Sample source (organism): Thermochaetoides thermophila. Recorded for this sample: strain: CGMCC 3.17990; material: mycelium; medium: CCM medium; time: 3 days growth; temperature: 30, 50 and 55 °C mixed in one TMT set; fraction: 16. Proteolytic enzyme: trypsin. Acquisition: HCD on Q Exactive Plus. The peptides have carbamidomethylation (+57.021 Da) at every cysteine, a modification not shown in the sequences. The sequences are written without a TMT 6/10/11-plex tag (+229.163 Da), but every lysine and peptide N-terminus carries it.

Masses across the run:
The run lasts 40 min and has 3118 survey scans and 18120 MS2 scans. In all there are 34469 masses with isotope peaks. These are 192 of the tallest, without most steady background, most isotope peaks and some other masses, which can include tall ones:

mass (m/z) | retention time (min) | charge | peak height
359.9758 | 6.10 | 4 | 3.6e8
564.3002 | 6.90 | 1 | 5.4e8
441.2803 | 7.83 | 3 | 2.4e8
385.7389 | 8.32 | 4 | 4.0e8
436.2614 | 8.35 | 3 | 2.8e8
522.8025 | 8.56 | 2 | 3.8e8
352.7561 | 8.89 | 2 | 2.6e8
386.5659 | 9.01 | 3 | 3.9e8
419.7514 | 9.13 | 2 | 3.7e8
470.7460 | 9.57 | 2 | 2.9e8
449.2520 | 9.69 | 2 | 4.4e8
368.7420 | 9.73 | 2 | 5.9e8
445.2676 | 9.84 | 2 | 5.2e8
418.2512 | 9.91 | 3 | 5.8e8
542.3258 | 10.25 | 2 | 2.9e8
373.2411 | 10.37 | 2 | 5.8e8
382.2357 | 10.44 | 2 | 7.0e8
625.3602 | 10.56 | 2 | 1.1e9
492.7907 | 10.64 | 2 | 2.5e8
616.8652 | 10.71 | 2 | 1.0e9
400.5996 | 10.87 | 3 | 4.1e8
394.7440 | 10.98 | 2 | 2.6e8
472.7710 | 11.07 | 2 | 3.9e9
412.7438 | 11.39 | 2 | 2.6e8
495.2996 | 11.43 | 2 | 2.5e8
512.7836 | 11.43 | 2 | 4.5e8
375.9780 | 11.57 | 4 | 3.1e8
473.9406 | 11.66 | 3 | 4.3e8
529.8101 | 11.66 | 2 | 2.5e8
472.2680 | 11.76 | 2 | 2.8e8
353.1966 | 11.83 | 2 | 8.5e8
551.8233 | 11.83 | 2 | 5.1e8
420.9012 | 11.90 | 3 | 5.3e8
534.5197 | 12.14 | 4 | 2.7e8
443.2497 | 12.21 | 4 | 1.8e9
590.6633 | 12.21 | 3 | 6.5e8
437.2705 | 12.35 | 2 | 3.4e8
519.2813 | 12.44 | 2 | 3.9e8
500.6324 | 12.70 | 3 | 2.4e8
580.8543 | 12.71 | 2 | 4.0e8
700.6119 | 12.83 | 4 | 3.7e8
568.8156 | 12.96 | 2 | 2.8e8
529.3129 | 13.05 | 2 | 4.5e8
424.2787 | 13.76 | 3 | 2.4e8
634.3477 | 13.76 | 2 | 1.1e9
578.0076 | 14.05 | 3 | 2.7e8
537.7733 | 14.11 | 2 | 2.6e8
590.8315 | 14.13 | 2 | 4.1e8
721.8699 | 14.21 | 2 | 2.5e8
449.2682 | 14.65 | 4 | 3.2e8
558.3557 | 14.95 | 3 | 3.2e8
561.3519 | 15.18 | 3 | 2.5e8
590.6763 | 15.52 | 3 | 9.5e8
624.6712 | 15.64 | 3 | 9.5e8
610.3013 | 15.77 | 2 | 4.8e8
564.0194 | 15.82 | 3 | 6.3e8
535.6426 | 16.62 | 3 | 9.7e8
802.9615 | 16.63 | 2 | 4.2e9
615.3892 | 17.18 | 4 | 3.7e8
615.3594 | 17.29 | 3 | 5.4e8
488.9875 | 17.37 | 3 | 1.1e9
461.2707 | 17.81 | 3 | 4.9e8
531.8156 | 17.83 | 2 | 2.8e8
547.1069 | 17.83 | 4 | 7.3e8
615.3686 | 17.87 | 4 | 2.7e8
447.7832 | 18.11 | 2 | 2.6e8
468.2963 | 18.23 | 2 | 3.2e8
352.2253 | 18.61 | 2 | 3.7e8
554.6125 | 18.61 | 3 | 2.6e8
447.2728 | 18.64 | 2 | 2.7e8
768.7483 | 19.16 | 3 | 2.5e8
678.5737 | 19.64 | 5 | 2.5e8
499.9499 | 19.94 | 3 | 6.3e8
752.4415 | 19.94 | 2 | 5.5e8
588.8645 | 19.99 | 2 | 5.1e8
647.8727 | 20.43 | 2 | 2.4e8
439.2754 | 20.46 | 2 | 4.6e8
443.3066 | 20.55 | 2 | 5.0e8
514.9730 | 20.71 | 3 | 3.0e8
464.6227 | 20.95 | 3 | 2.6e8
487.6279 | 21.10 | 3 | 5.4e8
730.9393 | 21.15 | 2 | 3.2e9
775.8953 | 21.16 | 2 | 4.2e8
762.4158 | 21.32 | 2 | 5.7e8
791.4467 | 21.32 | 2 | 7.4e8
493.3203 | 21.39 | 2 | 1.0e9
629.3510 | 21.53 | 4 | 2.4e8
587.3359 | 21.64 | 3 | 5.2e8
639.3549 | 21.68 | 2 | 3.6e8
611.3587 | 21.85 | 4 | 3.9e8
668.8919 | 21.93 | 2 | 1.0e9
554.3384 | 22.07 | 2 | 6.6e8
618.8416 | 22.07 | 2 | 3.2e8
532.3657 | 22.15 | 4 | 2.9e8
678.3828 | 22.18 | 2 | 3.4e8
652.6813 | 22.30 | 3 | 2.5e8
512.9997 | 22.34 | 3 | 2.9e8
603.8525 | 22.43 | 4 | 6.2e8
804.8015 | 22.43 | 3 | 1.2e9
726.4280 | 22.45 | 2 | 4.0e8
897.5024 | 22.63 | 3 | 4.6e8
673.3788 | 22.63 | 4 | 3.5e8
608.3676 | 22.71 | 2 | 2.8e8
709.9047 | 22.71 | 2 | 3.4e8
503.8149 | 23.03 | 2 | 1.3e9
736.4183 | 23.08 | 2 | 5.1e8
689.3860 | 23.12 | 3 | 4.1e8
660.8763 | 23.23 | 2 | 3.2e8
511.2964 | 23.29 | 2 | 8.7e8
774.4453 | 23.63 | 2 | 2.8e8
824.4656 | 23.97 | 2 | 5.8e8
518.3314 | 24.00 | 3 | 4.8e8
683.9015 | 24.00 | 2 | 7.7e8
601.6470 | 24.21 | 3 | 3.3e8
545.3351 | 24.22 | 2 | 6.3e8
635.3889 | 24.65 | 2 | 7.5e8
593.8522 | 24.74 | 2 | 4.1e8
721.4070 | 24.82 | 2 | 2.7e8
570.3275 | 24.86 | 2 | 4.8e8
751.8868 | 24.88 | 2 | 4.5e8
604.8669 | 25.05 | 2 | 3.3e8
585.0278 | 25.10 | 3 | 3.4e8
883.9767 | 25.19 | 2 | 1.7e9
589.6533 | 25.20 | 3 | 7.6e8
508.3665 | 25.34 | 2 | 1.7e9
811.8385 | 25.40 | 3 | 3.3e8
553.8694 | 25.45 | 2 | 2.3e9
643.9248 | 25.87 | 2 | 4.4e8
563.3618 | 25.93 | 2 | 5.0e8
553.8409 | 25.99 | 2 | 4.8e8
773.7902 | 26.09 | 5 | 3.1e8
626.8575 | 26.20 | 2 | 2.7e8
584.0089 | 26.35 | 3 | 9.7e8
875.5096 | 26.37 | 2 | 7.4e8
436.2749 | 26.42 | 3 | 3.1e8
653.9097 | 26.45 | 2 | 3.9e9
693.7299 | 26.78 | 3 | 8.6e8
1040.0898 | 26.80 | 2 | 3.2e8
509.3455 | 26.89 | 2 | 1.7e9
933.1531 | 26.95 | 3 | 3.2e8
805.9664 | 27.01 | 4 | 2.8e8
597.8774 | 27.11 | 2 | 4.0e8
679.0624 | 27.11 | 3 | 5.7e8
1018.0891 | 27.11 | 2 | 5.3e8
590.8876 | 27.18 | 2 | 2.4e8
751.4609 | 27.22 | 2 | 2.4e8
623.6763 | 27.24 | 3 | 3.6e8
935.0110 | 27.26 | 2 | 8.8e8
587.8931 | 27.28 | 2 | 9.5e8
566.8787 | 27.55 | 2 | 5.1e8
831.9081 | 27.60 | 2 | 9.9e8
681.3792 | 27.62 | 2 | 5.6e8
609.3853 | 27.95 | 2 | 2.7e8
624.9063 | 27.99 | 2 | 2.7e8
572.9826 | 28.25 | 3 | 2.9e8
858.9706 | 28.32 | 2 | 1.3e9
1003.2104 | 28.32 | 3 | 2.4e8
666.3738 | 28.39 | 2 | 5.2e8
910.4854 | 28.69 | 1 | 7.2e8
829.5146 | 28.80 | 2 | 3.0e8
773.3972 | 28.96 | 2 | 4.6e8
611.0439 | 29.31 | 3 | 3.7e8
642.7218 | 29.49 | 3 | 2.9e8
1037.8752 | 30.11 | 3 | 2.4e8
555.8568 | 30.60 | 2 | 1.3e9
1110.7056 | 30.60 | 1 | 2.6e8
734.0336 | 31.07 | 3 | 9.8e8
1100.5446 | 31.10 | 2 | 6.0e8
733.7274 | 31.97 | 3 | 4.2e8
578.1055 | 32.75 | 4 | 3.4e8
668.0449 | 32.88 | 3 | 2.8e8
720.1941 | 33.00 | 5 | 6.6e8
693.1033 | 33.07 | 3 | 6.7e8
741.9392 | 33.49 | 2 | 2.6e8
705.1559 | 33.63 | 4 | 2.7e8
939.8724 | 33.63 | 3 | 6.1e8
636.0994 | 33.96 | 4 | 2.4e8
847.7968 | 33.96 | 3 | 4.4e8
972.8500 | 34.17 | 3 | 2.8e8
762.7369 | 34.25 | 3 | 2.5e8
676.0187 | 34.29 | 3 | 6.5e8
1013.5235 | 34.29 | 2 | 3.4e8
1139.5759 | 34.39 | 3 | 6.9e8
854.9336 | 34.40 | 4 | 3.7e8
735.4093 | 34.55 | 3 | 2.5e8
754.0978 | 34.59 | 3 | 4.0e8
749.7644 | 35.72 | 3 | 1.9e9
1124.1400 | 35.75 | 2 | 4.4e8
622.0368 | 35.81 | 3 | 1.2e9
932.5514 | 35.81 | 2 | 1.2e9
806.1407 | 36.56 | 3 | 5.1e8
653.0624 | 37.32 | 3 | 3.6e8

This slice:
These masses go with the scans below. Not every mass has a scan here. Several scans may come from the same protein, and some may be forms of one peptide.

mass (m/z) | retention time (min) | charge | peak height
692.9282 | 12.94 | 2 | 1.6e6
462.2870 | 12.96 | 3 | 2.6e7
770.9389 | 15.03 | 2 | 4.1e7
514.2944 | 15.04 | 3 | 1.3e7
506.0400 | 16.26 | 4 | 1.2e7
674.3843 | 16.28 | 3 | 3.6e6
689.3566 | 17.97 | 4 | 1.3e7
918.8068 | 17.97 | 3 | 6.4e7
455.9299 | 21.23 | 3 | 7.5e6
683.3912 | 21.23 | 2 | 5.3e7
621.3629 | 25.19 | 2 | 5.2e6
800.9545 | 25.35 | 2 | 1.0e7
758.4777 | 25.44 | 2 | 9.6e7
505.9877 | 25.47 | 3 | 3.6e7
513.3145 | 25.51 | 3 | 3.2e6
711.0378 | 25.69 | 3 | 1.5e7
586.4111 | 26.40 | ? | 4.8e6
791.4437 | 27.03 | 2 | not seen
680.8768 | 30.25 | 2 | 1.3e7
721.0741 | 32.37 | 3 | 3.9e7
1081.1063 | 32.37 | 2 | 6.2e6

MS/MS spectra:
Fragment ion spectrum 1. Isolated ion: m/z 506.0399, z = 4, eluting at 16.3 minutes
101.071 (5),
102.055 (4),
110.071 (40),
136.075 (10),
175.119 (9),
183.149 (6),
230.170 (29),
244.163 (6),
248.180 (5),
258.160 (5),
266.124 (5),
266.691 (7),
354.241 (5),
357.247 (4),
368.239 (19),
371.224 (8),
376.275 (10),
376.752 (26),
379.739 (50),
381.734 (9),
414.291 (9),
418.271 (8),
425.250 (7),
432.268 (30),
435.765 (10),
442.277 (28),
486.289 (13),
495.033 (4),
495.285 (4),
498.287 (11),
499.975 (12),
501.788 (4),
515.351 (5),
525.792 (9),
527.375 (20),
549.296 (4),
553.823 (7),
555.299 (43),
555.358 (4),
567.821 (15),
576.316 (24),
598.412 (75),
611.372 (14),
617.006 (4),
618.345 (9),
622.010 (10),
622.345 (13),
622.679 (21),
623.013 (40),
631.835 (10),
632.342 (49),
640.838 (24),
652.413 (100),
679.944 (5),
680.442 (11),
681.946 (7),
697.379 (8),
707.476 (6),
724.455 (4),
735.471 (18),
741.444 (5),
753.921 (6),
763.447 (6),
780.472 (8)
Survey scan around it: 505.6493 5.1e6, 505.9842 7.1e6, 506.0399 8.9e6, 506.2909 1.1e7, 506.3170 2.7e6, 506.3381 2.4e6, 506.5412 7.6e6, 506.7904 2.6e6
Identified fragments:
m/z 376.275: y1
m/z 266.691: y2(2+)
m/z 379.739: y4(2+)
m/z 525.792: y6(2+)
m/z 576.316: y7(2+)
m/z 640.838: y8(2+)
m/z 697.379: y9(2+)
m/z 753.921: y10(2+)
m/z 258.160: b2(2+)
m/z 435.765: b5(2+)
m/z 486.289: b6(2+)
m/z 567.821: b7(2+)
m/z 632.342: b8(2+)
m/z 549.296: b11(3+)
m/z 515.351: y2-NH3
m/z 741.444: y4-NH3
m/z 371.224: y4-NH3(2+)
m/z 631.835: y8-H2O(2+)
m/z 498.287: b2-NH3
m/z 611.372: b3-NH3
m/z 724.455: b4-NH3
m/z 501.788: parent-NH3(4+)
m/z 102.055: imm. E
m/z 136.075: imm. Y
m/z 230.170: tag ion
Candidates: {"RELLETYEPERK": "near certain"}
Protein: Phenol 2-monooxygenase-like protein (CTHT_0016100, G0S261, Chaetomium thermophilum)
Probable second peptide in the scan: ALIAHQPIPVAR, charge 3, m/z 505.65; its peaks: y1 175.119, b2 414.291, y4 442.277, b3 527.375, y5 555.358, b4 598.412, y6 652.413, b5 735.471, y7 780.472

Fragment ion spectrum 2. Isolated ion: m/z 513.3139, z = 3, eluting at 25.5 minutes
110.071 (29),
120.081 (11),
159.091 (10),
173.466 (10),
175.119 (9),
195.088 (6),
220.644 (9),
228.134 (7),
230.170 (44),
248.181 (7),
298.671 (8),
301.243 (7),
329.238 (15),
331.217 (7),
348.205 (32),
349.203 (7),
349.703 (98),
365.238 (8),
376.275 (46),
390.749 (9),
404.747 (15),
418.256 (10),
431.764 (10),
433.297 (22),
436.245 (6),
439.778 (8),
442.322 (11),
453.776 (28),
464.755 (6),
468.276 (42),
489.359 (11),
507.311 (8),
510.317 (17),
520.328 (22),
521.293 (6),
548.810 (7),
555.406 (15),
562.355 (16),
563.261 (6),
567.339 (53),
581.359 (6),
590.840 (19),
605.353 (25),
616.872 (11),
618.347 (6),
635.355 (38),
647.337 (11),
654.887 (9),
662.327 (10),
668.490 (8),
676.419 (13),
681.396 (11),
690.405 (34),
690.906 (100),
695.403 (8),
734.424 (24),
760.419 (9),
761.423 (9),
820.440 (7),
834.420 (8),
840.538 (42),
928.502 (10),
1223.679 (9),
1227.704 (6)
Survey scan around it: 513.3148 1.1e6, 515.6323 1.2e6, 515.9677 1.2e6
Identified fragments:
m/z 376.275: y1
m/z 433.297: y2
m/z 676.419: y5
m/z 548.810: y9(2+)
m/z 605.353: y10(2+)
m/z 329.238: b1
m/z 442.322: b2
m/z 555.406: b3
m/z 668.490: b4
m/z 301.243: a1
m/z 507.311: parent-H2O(3+)
m/z 230.170: tag ion
Candidates: {"VIILGDSGVGK plus a sodium ion in place of a proton (+21.982 Da), site not determined": "very likely"}
Protein: Rab small monomeric GTPase-like protein (CTHT_0065990, G0SGE1, Chaetomium thermophilum)

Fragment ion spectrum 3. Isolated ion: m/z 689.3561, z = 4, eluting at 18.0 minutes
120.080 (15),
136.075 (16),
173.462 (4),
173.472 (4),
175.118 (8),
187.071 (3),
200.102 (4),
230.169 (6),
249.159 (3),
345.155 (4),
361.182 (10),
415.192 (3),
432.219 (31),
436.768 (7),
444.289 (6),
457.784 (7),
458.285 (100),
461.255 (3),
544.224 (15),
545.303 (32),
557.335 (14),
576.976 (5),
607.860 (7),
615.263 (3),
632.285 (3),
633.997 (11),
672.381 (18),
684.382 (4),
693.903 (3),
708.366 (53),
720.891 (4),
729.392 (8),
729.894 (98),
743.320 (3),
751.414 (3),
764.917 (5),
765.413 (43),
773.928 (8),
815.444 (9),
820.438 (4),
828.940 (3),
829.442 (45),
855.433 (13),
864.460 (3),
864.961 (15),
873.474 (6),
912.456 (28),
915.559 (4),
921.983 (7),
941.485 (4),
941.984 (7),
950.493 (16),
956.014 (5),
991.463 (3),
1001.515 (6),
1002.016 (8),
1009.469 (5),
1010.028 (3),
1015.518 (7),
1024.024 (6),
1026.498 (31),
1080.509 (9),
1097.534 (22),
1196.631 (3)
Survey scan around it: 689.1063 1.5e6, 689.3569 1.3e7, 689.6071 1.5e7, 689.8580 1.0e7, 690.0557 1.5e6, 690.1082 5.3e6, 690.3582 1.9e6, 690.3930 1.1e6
Identified fragments:
m/z 175.118: y1
m/z 361.182: y3
m/z 432.219: y4
m/z 545.303: y5
m/z 708.366: y6
m/z 855.433: y7
m/z 912.456: y8
m/z 1026.498: y9
m/z 1097.534: y10
m/z 461.255: b3
m/z 915.559: b5
m/z 458.285: b5(2+)
m/z 557.335: b7(2+)
m/z 607.860: b8(2+)
m/z 672.381: b9(2+)
m/z 729.894: b10(2+)
m/z 765.413: b11(2+)
m/z 829.442: b12(2+)
m/z 864.961: b13(2+)
m/z 921.983: b14(2+)
m/z 950.493: b15(2+)
m/z 1024.024: b16(2+)
m/z 415.192: y4-NH3
m/z 1009.469: y9-NH3
m/z 1080.509: y10-NH3
m/z 720.891: b10-H2O(2+)
m/z 820.438: b12-H2O(2+)
m/z 941.485: b15-H2O(2+)
m/z 941.984: b15-NH3(2+)
m/z 1015.518: b16-NH3(2+)
m/z 187.071: int(DA)
m/z 200.102: int(AQ)
m/z 544.224: int(PTTED)
m/z 615.263: int(PTTEDA)
m/z 120.080: imm. F
m/z 136.075: imm. Y
m/z 230.169: tag ion
Candidates: {"SSGPKPTTEDAQANGFYIAGER": "near certain"}
Protein: Profilin (CTHT_0032700, G0S593, Chaetomium thermophilum)

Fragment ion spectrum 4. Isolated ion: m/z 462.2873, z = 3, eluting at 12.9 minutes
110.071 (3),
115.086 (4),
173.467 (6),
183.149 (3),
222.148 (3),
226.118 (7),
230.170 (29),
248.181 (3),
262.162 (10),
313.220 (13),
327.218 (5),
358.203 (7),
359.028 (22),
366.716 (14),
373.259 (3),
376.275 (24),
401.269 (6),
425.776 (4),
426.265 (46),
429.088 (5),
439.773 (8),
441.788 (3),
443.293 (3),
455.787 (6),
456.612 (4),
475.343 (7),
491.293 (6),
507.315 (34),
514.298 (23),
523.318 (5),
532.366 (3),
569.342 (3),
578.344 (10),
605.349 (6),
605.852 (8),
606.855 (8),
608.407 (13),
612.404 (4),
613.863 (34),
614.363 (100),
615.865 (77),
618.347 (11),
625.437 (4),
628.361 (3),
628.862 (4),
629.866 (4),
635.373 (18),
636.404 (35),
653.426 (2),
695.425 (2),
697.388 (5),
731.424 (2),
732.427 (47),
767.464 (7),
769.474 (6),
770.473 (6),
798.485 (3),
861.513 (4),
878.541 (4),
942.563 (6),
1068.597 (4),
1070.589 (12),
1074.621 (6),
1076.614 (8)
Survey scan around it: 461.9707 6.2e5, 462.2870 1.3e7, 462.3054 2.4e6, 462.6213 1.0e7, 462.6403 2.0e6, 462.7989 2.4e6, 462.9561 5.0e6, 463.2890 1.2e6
Identified fragments:
m/z 376.275: y1
m/z 507.315: y2
m/z 635.373: y3
m/z 732.427: y4
m/z 366.716: y4(2+)
m/z 942.563: y6
m/z 443.293: b2
m/z 222.148: b2(2+)
m/z 653.426: b4
m/z 327.218: b4(2+)
m/z 878.541: b6
m/z 439.773: b6(2+)
m/z 618.347: y3-NH3
m/z 358.203: y4-NH3(2+)
m/z 426.265: b2-NH3
m/z 523.318: b3-NH3
m/z 262.162: b3-NH3(2+)
m/z 636.404: b4-NH3
m/z 861.513: b6-NH3
m/z 625.437: a4
m/z 456.612: parent-NH3(3+)
m/z 230.170: tag ion
Candidates: {"GRPLPQMK": "near certain"}
Protein: Alpha-aminoadipate reductase (CTHT_0055440, G0SC05, Chaetomium thermophilum)

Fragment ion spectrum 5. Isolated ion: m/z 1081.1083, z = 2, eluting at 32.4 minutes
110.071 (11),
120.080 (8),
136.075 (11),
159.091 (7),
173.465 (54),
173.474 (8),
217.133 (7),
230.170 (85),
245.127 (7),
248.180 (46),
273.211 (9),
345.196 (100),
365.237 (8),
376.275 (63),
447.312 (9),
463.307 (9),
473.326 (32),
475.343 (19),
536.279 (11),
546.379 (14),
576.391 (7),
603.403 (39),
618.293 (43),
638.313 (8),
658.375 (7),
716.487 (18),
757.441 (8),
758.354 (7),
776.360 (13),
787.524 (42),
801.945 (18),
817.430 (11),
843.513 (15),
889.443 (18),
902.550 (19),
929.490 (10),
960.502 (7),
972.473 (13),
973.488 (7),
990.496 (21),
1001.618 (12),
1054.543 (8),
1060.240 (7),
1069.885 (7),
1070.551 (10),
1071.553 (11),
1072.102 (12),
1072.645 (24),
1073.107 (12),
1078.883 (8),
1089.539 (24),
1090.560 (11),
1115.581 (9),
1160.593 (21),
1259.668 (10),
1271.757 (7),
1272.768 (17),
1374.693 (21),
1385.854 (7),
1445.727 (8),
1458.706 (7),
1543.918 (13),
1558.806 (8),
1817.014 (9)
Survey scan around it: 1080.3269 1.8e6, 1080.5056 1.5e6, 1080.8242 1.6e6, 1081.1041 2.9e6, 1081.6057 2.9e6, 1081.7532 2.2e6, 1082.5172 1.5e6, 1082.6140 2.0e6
Identified fragments:
m/z 376.275: y1
m/z 475.343: y2
m/z 546.379: y3
m/z 603.403: y4
m/z 716.487: y5
m/z 787.524: y6
m/z 902.550: y7
m/z 1001.618: y8
m/z 1072.645: y9
m/z 1272.768: y11
m/z 1385.854: y12
m/z 1543.918: y14
m/z 1817.014: y17
m/z 758.354: b6-NH3
m/z 972.473: b8-NH3
m/z 1071.553: b9-NH3
m/z 1072.102: parent-NH3(2+)
m/z 230.170: tag ion
Candidates: {"NGTDGTLTVAVDAIGAVK selected as M+1": "very likely"}

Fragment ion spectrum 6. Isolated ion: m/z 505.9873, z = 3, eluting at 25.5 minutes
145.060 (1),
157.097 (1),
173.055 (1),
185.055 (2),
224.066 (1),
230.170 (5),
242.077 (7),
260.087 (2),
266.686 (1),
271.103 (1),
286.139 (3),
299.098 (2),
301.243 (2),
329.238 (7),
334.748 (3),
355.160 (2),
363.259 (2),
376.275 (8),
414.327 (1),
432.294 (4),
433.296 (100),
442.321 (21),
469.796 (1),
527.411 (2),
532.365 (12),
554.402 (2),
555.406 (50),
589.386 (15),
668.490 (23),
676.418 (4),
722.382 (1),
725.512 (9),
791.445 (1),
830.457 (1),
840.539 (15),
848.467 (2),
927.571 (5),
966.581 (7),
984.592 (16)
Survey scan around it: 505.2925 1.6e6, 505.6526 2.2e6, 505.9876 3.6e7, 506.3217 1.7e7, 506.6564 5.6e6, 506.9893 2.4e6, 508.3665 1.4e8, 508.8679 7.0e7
Relative to scan 2, this peptide measures about 21.98 Da lighter. The peaks in common include scan 2's b1, b2, b3, b4, y1, y2 and y5.
Identified fragments:
m/z 376.275: y1
m/z 433.296: y2
m/z 532.365: y3
m/z 266.686: y3(2+)
m/z 589.386: y4
m/z 676.418: y5
m/z 791.445: y6
m/z 848.467: y7
m/z 329.238: b1
m/z 442.321: b2
m/z 555.406: b3
m/z 668.490: b4
m/z 725.512: b5
m/z 840.539: b6
m/z 927.571: b7
m/z 984.592: b8
m/z 830.457: y7-H2O
m/z 966.581: b8-H2O
m/z 301.243: a1
m/z 414.327: a2
m/z 527.411: a3
m/z 145.060: int(SG)
m/z 157.097: int(GV)
m/z 173.055: int(GD)
m/z 242.077: int(GDS-H2O)
m/z 260.087: int(GDS)
m/z 286.139: int(LGD)
m/z 230.170: tag ion
Candidates: {"VIILGDSGVGK": "near certain"}
Protein: Rab small monomeric GTPase-like protein (CTHT_0065990, G0SGE1, Chaetomium thermophilum)

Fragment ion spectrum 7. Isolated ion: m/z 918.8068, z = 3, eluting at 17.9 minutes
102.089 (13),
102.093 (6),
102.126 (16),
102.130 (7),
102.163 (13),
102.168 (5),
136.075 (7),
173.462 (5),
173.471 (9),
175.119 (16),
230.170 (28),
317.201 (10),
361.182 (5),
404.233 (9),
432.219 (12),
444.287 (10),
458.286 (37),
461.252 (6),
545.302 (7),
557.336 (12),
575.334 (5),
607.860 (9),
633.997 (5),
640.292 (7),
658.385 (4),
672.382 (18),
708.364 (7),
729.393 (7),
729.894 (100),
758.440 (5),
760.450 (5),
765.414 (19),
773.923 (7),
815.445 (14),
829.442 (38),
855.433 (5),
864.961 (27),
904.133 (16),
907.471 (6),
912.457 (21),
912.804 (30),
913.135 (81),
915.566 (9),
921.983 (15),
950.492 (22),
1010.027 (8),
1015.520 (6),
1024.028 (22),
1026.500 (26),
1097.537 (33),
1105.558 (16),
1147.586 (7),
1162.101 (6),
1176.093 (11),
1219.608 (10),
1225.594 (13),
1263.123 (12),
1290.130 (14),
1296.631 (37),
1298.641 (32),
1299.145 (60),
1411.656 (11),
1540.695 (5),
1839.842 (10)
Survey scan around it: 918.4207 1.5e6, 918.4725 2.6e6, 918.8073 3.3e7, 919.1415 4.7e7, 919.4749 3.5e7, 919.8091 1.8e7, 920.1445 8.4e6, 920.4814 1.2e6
The same neutral mass as scan 3, in a different charge state and at about the same time. Recurring here: that scan's y3, y4, y5, y6, y7, y8, y9 and y10.
Identified fragments:
m/z 175.119: y1
m/z 361.182: y3
m/z 432.219: y4
m/z 545.302: y5
m/z 708.364: y6
m/z 855.433: y7
m/z 912.457: y8
m/z 1026.500: y9
m/z 1097.537: y10
m/z 1225.594: y11
m/z 1296.631: y12
m/z 1411.656: y13
m/z 1540.695: y14
m/z 1839.842: y17
m/z 1147.586: y19(2+)
m/z 1176.093: y20(2+)
m/z 1219.608: y21(2+)
m/z 317.201: b1
m/z 404.233: b2
m/z 461.252: b3
m/z 915.566: b5
m/z 458.286: b5(2+)
m/z 557.336: b7(2+)
m/z 607.860: b8(2+)
m/z 672.382: b9(2+)
m/z 729.894: b10(2+)
m/z 765.414: b11(2+)
m/z 829.442: b12(2+)
m/z 864.961: b13(2+)
m/z 921.983: b14(2+)
m/z 950.492: b15(2+)
m/z 1024.028: b16(2+)
m/z 1105.558: b17(2+)
m/z 1162.101: b18(2+)
m/z 1015.520: b16-NH3(2+)
m/z 912.804: parent-H2O(3+)
m/z 913.135: parent-NH3(3+)
m/z 136.075: imm. Y
m/z 230.170: tag ion
Candidates: {"SSGPKPTTEDAQANGFYIAGER": "near certain"}
Protein: Profilin (CTHT_0032700, G0S593, Chaetomium thermophilum)

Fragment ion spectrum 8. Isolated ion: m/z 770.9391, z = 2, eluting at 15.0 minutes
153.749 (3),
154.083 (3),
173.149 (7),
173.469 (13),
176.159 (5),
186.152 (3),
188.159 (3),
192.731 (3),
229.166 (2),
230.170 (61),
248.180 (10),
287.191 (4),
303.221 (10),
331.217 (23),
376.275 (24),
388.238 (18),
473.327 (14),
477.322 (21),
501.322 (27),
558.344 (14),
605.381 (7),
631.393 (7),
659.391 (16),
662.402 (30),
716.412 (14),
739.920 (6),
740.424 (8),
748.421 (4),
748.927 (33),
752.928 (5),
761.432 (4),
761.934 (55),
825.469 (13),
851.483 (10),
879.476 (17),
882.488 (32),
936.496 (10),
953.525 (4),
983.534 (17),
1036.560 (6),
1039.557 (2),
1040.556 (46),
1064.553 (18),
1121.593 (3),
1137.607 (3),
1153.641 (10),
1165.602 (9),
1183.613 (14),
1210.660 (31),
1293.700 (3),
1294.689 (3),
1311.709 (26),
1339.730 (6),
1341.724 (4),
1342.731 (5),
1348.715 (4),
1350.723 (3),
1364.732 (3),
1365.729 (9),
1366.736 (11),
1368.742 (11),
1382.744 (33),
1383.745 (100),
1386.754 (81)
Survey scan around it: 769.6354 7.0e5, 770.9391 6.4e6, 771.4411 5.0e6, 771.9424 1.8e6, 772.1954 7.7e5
Identified fragments:
m/z 376.275: y1
m/z 477.322: y2
m/z 605.381: y3
m/z 662.402: y4
m/z 825.469: y5
m/z 882.488: y6
m/z 983.534: y7
m/z 1040.556: y8
m/z 1153.641: y9
m/z 1210.660: y10
m/z 331.217: b1
m/z 388.238: b2
m/z 501.322: b3
m/z 558.344: b4
m/z 659.391: b5
m/z 716.412: b6
m/z 879.476: b7
m/z 936.496: b8
m/z 1064.553: b9
m/z 1165.602: b10
m/z 303.221: a1
m/z 473.327: a3
m/z 631.393: a5
m/z 851.483: a7
m/z 1036.560: a9
m/z 1137.607: a10
m/z 761.934: parent-H2O(2+)
m/z 230.170: tag ion
Candidates: {"TGLGTGYGQTK": "near certain"}
Protein: Alpha-aminoadipate reductase (CTHT_0055440, G0SC05, Chaetomium thermophilum)

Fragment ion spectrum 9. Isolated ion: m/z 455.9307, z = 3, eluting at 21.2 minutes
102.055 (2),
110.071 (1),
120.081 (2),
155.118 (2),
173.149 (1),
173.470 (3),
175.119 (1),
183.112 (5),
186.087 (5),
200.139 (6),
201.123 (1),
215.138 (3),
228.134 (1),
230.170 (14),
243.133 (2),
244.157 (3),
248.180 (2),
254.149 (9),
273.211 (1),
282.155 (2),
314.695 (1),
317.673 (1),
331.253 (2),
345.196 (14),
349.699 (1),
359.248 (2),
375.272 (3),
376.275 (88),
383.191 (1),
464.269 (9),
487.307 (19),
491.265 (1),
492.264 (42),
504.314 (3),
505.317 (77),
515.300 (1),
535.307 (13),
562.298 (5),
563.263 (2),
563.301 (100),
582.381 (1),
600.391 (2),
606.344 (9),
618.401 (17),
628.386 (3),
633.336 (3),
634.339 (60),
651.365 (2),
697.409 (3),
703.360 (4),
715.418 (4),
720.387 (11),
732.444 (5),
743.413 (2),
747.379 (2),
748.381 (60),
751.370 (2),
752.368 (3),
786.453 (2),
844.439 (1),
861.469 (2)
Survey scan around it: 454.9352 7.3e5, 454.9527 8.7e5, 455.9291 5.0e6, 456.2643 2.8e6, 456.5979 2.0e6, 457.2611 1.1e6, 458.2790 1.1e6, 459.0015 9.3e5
Identified fragments:
m/z 376.275: y1
m/z 505.317: y2
m/z 618.401: y3
m/z 732.444: y4
m/z 345.196: b1
m/z 492.264: b2
m/z 563.301: b3
m/z 634.339: b4
m/z 748.381: b5
m/z 861.469: b6
m/z 359.248: y1-NH3
m/z 487.307: y2-H2O
m/z 244.157: y2-H2O(2+)
m/z 600.391: y3-H2O
m/z 715.418: y4-NH3
m/z 786.453: y5-NH3
m/z 844.439: b6-NH3
m/z 464.269: a2
m/z 535.307: a3
m/z 606.344: a4
m/z 720.387: a5
m/z 186.087: int(AN)
m/z 200.139: int(NL-CO)
m/z 215.138: int(LE-CO)
m/z 228.134: int(NL)
m/z 243.133: int(LE)
m/z 102.055: imm. E
m/z 120.081: imm. F
m/z 230.170: tag ion
Candidates: {"DFAANLEK": "near certain"}
Protein: Phenol 2-monooxygenase-like protein (CTHT_0016100, G0S261, Chaetomium thermophilum)

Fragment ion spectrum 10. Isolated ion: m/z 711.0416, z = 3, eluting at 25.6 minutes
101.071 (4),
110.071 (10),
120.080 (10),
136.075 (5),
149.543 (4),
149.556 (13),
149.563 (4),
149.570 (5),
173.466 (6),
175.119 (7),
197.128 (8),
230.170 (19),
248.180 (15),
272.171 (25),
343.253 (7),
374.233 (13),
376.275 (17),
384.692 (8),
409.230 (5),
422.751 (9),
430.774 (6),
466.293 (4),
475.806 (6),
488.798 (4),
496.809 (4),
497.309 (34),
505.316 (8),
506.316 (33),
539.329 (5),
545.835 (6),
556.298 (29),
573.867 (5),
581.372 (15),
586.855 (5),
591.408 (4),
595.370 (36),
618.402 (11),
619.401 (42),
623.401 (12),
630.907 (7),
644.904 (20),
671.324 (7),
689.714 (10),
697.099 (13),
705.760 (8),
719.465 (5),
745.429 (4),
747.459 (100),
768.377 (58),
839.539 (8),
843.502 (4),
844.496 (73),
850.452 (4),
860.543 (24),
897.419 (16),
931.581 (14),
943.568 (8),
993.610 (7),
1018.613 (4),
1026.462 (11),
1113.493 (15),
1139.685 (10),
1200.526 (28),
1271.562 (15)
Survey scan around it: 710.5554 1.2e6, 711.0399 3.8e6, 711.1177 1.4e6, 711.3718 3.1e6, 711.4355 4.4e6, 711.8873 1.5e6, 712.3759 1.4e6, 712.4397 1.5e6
Identified fragments:
m/z 175.119: y1
m/z 272.171: y2
m/z 409.230: y3
m/z 556.298: y4
m/z 671.324: y5
m/z 768.377: y6
m/z 384.692: y6(2+)
m/z 897.419: y7
m/z 1026.462: y8
m/z 1113.493: y9
m/z 1200.526: y10
m/z 1271.562: y11
m/z 343.253: b1
m/z 506.316: b2
m/z 619.401: b3
m/z 747.459: b4
m/z 860.543: b5
m/z 931.581: b6
m/z 1018.613: b7
m/z 591.408: a3
m/z 719.465: a4
m/z 101.071: imm. Q
m/z 110.071: imm. H
m/z 120.080: imm. F
m/z 136.075: imm. Y
m/z 230.170: tag ion
Candidates: {"LYIQIASSEEPDFHPR": "very likely"}
Protein: Phenol 2-monooxygenase-like protein (CTHT_0016100, G0S261, Chaetomium thermophilum)

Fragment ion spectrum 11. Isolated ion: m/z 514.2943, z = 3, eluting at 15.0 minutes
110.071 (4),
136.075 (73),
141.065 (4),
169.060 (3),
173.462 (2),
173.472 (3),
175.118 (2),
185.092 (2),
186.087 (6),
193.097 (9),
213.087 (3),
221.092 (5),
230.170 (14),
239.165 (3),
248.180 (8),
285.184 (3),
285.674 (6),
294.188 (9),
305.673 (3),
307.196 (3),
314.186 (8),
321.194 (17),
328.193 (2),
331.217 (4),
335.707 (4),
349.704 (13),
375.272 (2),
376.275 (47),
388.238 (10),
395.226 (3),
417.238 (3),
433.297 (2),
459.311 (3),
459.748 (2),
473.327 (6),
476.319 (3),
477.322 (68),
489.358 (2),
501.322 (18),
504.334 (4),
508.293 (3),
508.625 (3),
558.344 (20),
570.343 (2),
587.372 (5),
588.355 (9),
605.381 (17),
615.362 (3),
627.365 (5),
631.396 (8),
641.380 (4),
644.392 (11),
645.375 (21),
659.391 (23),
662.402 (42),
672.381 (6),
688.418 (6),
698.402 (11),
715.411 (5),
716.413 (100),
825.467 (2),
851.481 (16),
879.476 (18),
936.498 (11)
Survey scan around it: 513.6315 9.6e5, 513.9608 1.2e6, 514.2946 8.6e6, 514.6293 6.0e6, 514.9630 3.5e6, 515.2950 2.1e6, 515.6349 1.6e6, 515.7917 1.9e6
The same neutral mass as scan 8, in a different charge state and at about the same time. Recurring here: scan 8's b6, b7, b8, y1, y2, y3, y4 and y5.
Identified fragments:
m/z 376.275: y1
m/z 477.322: y2
m/z 239.165: y2(2+)
m/z 605.381: y3
m/z 662.402: y4
m/z 825.467: y5
m/z 331.217: b1
m/z 388.238: b2
m/z 501.322: b3
m/z 558.344: b4
m/z 659.391: b5
m/z 716.413: b6
m/z 879.476: b7
m/z 936.498: b8
m/z 459.311: y2-H2O
m/z 587.372: y3-H2O
m/z 588.355: y3-NH3
m/z 294.188: y3-H2O(2+)
m/z 644.392: y4-H2O
m/z 645.375: y4-NH3
m/z 641.380: b5-H2O
m/z 698.402: b6-H2O
m/z 473.327: a3
m/z 631.396: a5
m/z 688.418: a6
m/z 851.481: a7
m/z 508.293: parent-H2O(3+)
m/z 186.087: int(GQ)
m/z 193.097: int(GY-CO)
m/z 221.092: int(GY)
m/z 136.075: imm. Y
m/z 230.170: tag ion
m/z 508.625: parent-H2O(3+) 13C
Candidates: {"TGLGTGYGQTK": "near certain"}
Protein: Alpha-aminoadipate reductase (CTHT_0055440, G0SC05, Chaetomium thermophilum)

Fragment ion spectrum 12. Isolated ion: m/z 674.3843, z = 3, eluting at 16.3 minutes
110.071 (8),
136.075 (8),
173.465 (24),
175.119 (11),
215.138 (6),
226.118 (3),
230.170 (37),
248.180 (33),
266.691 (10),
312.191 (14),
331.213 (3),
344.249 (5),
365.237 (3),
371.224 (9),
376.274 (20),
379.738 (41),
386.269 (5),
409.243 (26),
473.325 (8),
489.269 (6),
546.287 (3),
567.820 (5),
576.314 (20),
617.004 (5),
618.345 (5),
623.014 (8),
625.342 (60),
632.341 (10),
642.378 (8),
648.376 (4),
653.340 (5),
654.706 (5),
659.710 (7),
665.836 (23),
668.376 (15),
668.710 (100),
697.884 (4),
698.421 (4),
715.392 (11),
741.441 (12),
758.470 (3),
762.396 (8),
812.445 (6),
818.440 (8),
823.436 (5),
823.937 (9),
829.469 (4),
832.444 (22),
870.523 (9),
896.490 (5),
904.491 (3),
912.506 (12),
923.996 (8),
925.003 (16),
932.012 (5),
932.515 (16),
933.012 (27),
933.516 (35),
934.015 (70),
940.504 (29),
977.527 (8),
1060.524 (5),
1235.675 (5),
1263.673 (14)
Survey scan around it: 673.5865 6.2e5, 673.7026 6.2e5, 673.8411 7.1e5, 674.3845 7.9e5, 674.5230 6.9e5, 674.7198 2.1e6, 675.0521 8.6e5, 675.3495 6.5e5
Same neutral mass as scan 1, at another charge and at about the same time. The peaks in common include scan 1's b7(2+), b8(2+), y1, y2(2+), y4(2+) and y7(2+).
Identified fragments:
m/z 376.274: y1
m/z 266.691: y2(2+)
m/z 331.213: y3(2+)
m/z 758.470: y4
m/z 379.738: y4(2+)
m/z 576.314: y7(2+)
m/z 818.440: y11(2+)
m/z 386.269: b1
m/z 870.523: b5
m/z 567.820: b7(2+)
m/z 1263.673: b8
m/z 632.341: b8(2+)
m/z 823.436: b11(2+)
m/z 741.441: y4-NH3
m/z 371.224: y4-NH3(2+)
m/z 1235.675: a8
m/z 668.376: parent-H2O(3+)
m/z 668.710: parent-NH3(3+)
m/z 136.075: imm. Y
m/z 230.170: tag ion
m/z 823.937: b11(2+) 13C
Candidates: {"RELLETYEPERK": "near certain"}
Protein: Phenol 2-monooxygenase-like protein (CTHT_0016100, G0S261, Chaetomium thermophilum)

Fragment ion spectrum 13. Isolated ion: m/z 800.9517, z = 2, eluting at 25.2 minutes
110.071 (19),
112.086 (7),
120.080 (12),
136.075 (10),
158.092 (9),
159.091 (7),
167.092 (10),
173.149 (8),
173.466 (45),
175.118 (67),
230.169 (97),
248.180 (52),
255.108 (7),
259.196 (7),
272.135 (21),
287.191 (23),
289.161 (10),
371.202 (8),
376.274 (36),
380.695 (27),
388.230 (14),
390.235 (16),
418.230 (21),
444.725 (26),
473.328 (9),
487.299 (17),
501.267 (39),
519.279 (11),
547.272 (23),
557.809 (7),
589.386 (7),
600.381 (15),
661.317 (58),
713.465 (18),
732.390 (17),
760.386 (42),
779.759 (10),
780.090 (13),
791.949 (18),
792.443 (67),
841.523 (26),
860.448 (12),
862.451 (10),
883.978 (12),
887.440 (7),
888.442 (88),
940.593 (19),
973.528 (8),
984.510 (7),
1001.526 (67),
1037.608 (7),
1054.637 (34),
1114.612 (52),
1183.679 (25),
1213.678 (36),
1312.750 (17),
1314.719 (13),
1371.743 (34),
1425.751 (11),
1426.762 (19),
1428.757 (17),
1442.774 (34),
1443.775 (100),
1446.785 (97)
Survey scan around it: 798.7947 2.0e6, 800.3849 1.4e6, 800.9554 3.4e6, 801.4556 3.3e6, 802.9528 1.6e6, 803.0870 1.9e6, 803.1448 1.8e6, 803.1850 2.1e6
Identified fragments:
m/z 175.118: y1
m/z 289.161: y2
m/z 388.230: y3
m/z 487.299: y4
m/z 600.381: y5
m/z 713.465: y6
m/z 841.523: y7
m/z 940.593: y8
m/z 1054.637: y9
m/z 1183.679: y10
m/z 1314.719: y11
m/z 287.191: b1
m/z 418.230: b2
m/z 547.272: b3
m/z 661.317: b4
m/z 760.386: b5
m/z 888.442: b6
m/z 1001.526: b7
m/z 1114.612: b8
m/z 1213.678: b9
m/z 1312.750: b10
m/z 158.092: y1-NH3
m/z 272.135: y2-NH3
m/z 371.202: y3-NH3
m/z 1037.608: y9-NH3
m/z 259.196: a1
m/z 390.235: a2
m/z 519.279: a3
m/z 732.390: a5
m/z 860.448: a6
m/z 973.528: a7
m/z 791.949: parent-H2O(2+)
m/z 792.443: parent-NH3(2+)
m/z 112.086: imm. R-NH3
m/z 230.169: tag ion
Candidates: {"GMENVQLLVVNR": "near certain"}
Protein: Alpha-aminoadipate reductase (CTHT_0055440, G0SC05, Chaetomium thermophilum)

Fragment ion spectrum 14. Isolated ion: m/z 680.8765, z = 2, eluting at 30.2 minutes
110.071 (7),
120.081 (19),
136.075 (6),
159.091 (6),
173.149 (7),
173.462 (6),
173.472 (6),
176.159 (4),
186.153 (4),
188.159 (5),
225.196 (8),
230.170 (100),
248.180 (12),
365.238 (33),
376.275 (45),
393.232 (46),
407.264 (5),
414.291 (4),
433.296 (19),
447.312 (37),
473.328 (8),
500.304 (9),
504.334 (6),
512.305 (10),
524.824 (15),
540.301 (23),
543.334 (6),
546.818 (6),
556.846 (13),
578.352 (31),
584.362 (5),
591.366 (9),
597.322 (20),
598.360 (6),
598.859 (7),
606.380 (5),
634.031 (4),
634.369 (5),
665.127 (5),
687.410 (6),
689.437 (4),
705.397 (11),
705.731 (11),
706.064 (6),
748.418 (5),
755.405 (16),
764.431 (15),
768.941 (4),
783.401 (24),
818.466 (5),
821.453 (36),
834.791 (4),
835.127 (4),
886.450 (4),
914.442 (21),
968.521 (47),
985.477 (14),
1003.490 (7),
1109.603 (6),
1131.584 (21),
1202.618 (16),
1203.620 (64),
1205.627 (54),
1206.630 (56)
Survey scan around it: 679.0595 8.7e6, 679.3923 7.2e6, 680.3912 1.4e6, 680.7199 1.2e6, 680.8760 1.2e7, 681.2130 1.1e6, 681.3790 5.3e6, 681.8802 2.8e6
Identified fragments:
m/z 376.275: y1
m/z 447.312: y2
m/z 578.352: y3
m/z 764.431: y4
m/z 821.453: y5
m/z 968.521: y6
m/z 393.232: b1
m/z 540.301: b2
m/z 597.322: b3
m/z 783.401: b4
m/z 914.442: b5
m/z 985.477: b6
m/z 365.238: a1
m/z 512.305: a2
m/z 755.405: a4
m/z 886.450: a5
m/z 120.081: imm. F
m/z 136.075: imm. Y
m/z 159.091: imm. W
m/z 230.170: tag ion
Candidates: {"YFGWMAK": "near certain"}
Protein: Alpha-aminoadipate reductase (CTHT_0055440, G0SC05, Chaetomium thermophilum)

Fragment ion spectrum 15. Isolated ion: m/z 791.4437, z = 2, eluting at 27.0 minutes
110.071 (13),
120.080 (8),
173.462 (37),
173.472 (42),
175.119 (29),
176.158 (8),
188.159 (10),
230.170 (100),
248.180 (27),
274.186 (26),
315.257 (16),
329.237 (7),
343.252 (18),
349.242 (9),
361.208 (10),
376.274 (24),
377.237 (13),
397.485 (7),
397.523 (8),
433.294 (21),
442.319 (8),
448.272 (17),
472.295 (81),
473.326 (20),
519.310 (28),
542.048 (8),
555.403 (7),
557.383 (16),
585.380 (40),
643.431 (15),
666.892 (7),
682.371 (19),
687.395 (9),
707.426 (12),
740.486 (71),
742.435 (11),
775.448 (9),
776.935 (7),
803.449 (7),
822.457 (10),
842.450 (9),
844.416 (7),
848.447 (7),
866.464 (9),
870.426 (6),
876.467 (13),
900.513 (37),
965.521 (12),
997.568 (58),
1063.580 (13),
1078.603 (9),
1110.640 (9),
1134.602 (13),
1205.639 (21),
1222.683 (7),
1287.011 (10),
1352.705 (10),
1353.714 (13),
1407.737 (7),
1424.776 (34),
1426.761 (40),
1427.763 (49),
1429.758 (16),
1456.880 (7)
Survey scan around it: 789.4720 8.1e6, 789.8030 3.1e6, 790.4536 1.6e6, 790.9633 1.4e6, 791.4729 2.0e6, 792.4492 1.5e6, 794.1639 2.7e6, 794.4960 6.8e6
Identified fragments:
m/z 175.119: y1
m/z 274.186: y2
m/z 803.449: y7
m/z 900.513: y8
m/z 1063.580: y9
m/z 1134.602: y10
m/z 1205.639: y11
m/z 377.237: b1
m/z 448.272: b2
m/z 519.310: b3
m/z 682.371: b4
m/z 866.464: b6
m/z 965.521: b7
m/z 1078.603: b8
m/z 1407.737: b11
m/z 848.447: b6-H2O
m/z 349.242: a1
m/z 120.080: imm. F
m/z 230.170: tag ion
Candidates: {"FAAYPSVITEVR": "near certain"}
Protein: Calcium-transporting ATPase (CTHT_0042900, G0SAN4, Chaetomium thermophilum)

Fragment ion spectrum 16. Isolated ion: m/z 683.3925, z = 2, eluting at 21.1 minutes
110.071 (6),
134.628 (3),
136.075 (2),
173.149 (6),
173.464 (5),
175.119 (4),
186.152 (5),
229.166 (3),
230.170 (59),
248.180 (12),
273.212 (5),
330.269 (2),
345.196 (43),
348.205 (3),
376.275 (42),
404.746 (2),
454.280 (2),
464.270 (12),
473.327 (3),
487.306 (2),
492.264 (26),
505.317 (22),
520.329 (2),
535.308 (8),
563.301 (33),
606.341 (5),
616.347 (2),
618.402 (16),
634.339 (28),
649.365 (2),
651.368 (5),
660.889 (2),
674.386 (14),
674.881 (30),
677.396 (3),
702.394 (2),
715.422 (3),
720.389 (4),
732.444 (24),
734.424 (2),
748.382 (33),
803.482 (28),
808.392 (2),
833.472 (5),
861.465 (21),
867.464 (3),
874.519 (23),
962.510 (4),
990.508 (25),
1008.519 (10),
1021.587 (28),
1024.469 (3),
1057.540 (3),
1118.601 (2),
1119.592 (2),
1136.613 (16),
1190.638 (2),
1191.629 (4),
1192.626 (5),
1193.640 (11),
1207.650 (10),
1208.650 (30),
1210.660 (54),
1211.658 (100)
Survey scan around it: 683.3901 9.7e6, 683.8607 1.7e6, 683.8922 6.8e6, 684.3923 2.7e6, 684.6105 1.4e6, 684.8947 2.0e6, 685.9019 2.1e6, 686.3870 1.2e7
The same neutral mass as scan 9, at another charge and at about the same time. Recurring here: that scan's b3, b4, b5, b6, y1, y2, y3 and y4.
Identified fragments:
m/z 376.275: y1
m/z 505.317: y2
m/z 618.402: y3
m/z 732.444: y4
m/z 803.482: y5
m/z 874.519: y6
m/z 1021.587: y7
m/z 345.196: b1
m/z 492.264: b2
m/z 563.301: b3
m/z 634.339: b4
m/z 748.382: b5
m/z 861.465: b6
m/z 990.508: b7
m/z 487.306: y2-H2O
m/z 715.422: y4-NH3
m/z 464.270: a2
m/z 535.308: a3
m/z 606.341: a4
m/z 720.389: a5
m/z 833.472: a6
m/z 962.510: a7
m/z 674.386: parent-H2O(2+)
m/z 674.881: parent-NH3(2+)
m/z 230.170: tag ion
Candidates: {"DFAANLEK": "near certain"}
Protein: Phenol 2-monooxygenase-like protein (CTHT_0016100, G0S261, Chaetomium thermophilum)

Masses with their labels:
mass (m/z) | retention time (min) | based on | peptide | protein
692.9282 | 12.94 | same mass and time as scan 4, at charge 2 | GRPLPQMK | Alpha-aminoadipate reductase (G0SC05)
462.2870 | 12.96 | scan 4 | GRPLPQMK | Alpha-aminoadipate reductase (G0SC05)
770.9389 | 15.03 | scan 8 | TGLGTGYGQTK | Alpha-aminoadipate reductase (G0SC05)
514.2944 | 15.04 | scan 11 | TGLGTGYGQTK | Alpha-aminoadipate reductase (G0SC05)
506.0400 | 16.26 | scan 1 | RELLETYEPERK | Phenol 2-monooxygenase-like protein (G0S261)
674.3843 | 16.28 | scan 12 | RELLETYEPERK | Phenol 2-monooxygenase-like protein (G0S261)
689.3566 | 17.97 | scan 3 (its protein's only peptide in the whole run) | SSGPKPTTEDAQANGFYIAGER | Profilin (G0S593) (rests on one peptide)
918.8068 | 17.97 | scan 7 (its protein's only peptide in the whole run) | SSGPKPTTEDAQANGFYIAGER | Profilin (G0S593) (rests on one peptide)
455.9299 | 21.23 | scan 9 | DFAANLEK | Phenol 2-monooxygenase-like protein (G0S261)
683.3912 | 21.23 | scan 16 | DFAANLEK | Phenol 2-monooxygenase-like protein (G0S261)
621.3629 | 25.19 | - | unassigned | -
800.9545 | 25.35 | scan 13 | GMENVQLLVVNR | Alpha-aminoadipate reductase (G0SC05)
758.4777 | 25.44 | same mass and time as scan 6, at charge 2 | VIILGDSGVGK | Rab small monomeric GTPase-like protein (G0SGE1)
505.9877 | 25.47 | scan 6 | VIILGDSGVGK | Rab small monomeric GTPase-like protein (G0SGE1)
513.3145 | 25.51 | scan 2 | VIILGDSGVGK + a sodium ion in place of a proton (+21.982 Da) (site open) | Rab small monomeric GTPase-like protein (G0SGE1)
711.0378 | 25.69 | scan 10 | LYIQIASSEEPDFHPR | Phenol 2-monooxygenase-like protein (G0S261)
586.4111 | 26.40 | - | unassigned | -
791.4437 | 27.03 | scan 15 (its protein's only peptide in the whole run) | FAAYPSVITEVR | Calcium-transporting ATPase (G0SAN4) (rests on one peptide)
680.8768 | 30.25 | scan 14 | YFGWMAK | Alpha-aminoadipate reductase (G0SC05)
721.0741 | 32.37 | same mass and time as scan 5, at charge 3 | NGTDGTLTVAVDAIGAVK selected as M+1 | -
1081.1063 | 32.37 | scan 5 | NGTDGTLTVAVDAIGAVK selected as M+1 | -

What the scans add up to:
- Scans 1, 9, 10, 12 and 16: 3 peptides of Phenol 2-monooxygenase-like protein (CTHT_0016100, G0S261, Chaetomium thermophilum). These scans cover residues 252-267, 357-368 and 511-518 of its 651 residues.
- Scans 4, 8, 11, 13 and 14: 4 peptides of Alpha-aminoadipate reductase (CTHT_0055440, G0SC05, Chaetomium thermophilum). These scans cover residues 224-230, 379-390, 925-935 and 1148-1155 of its 1176 residues.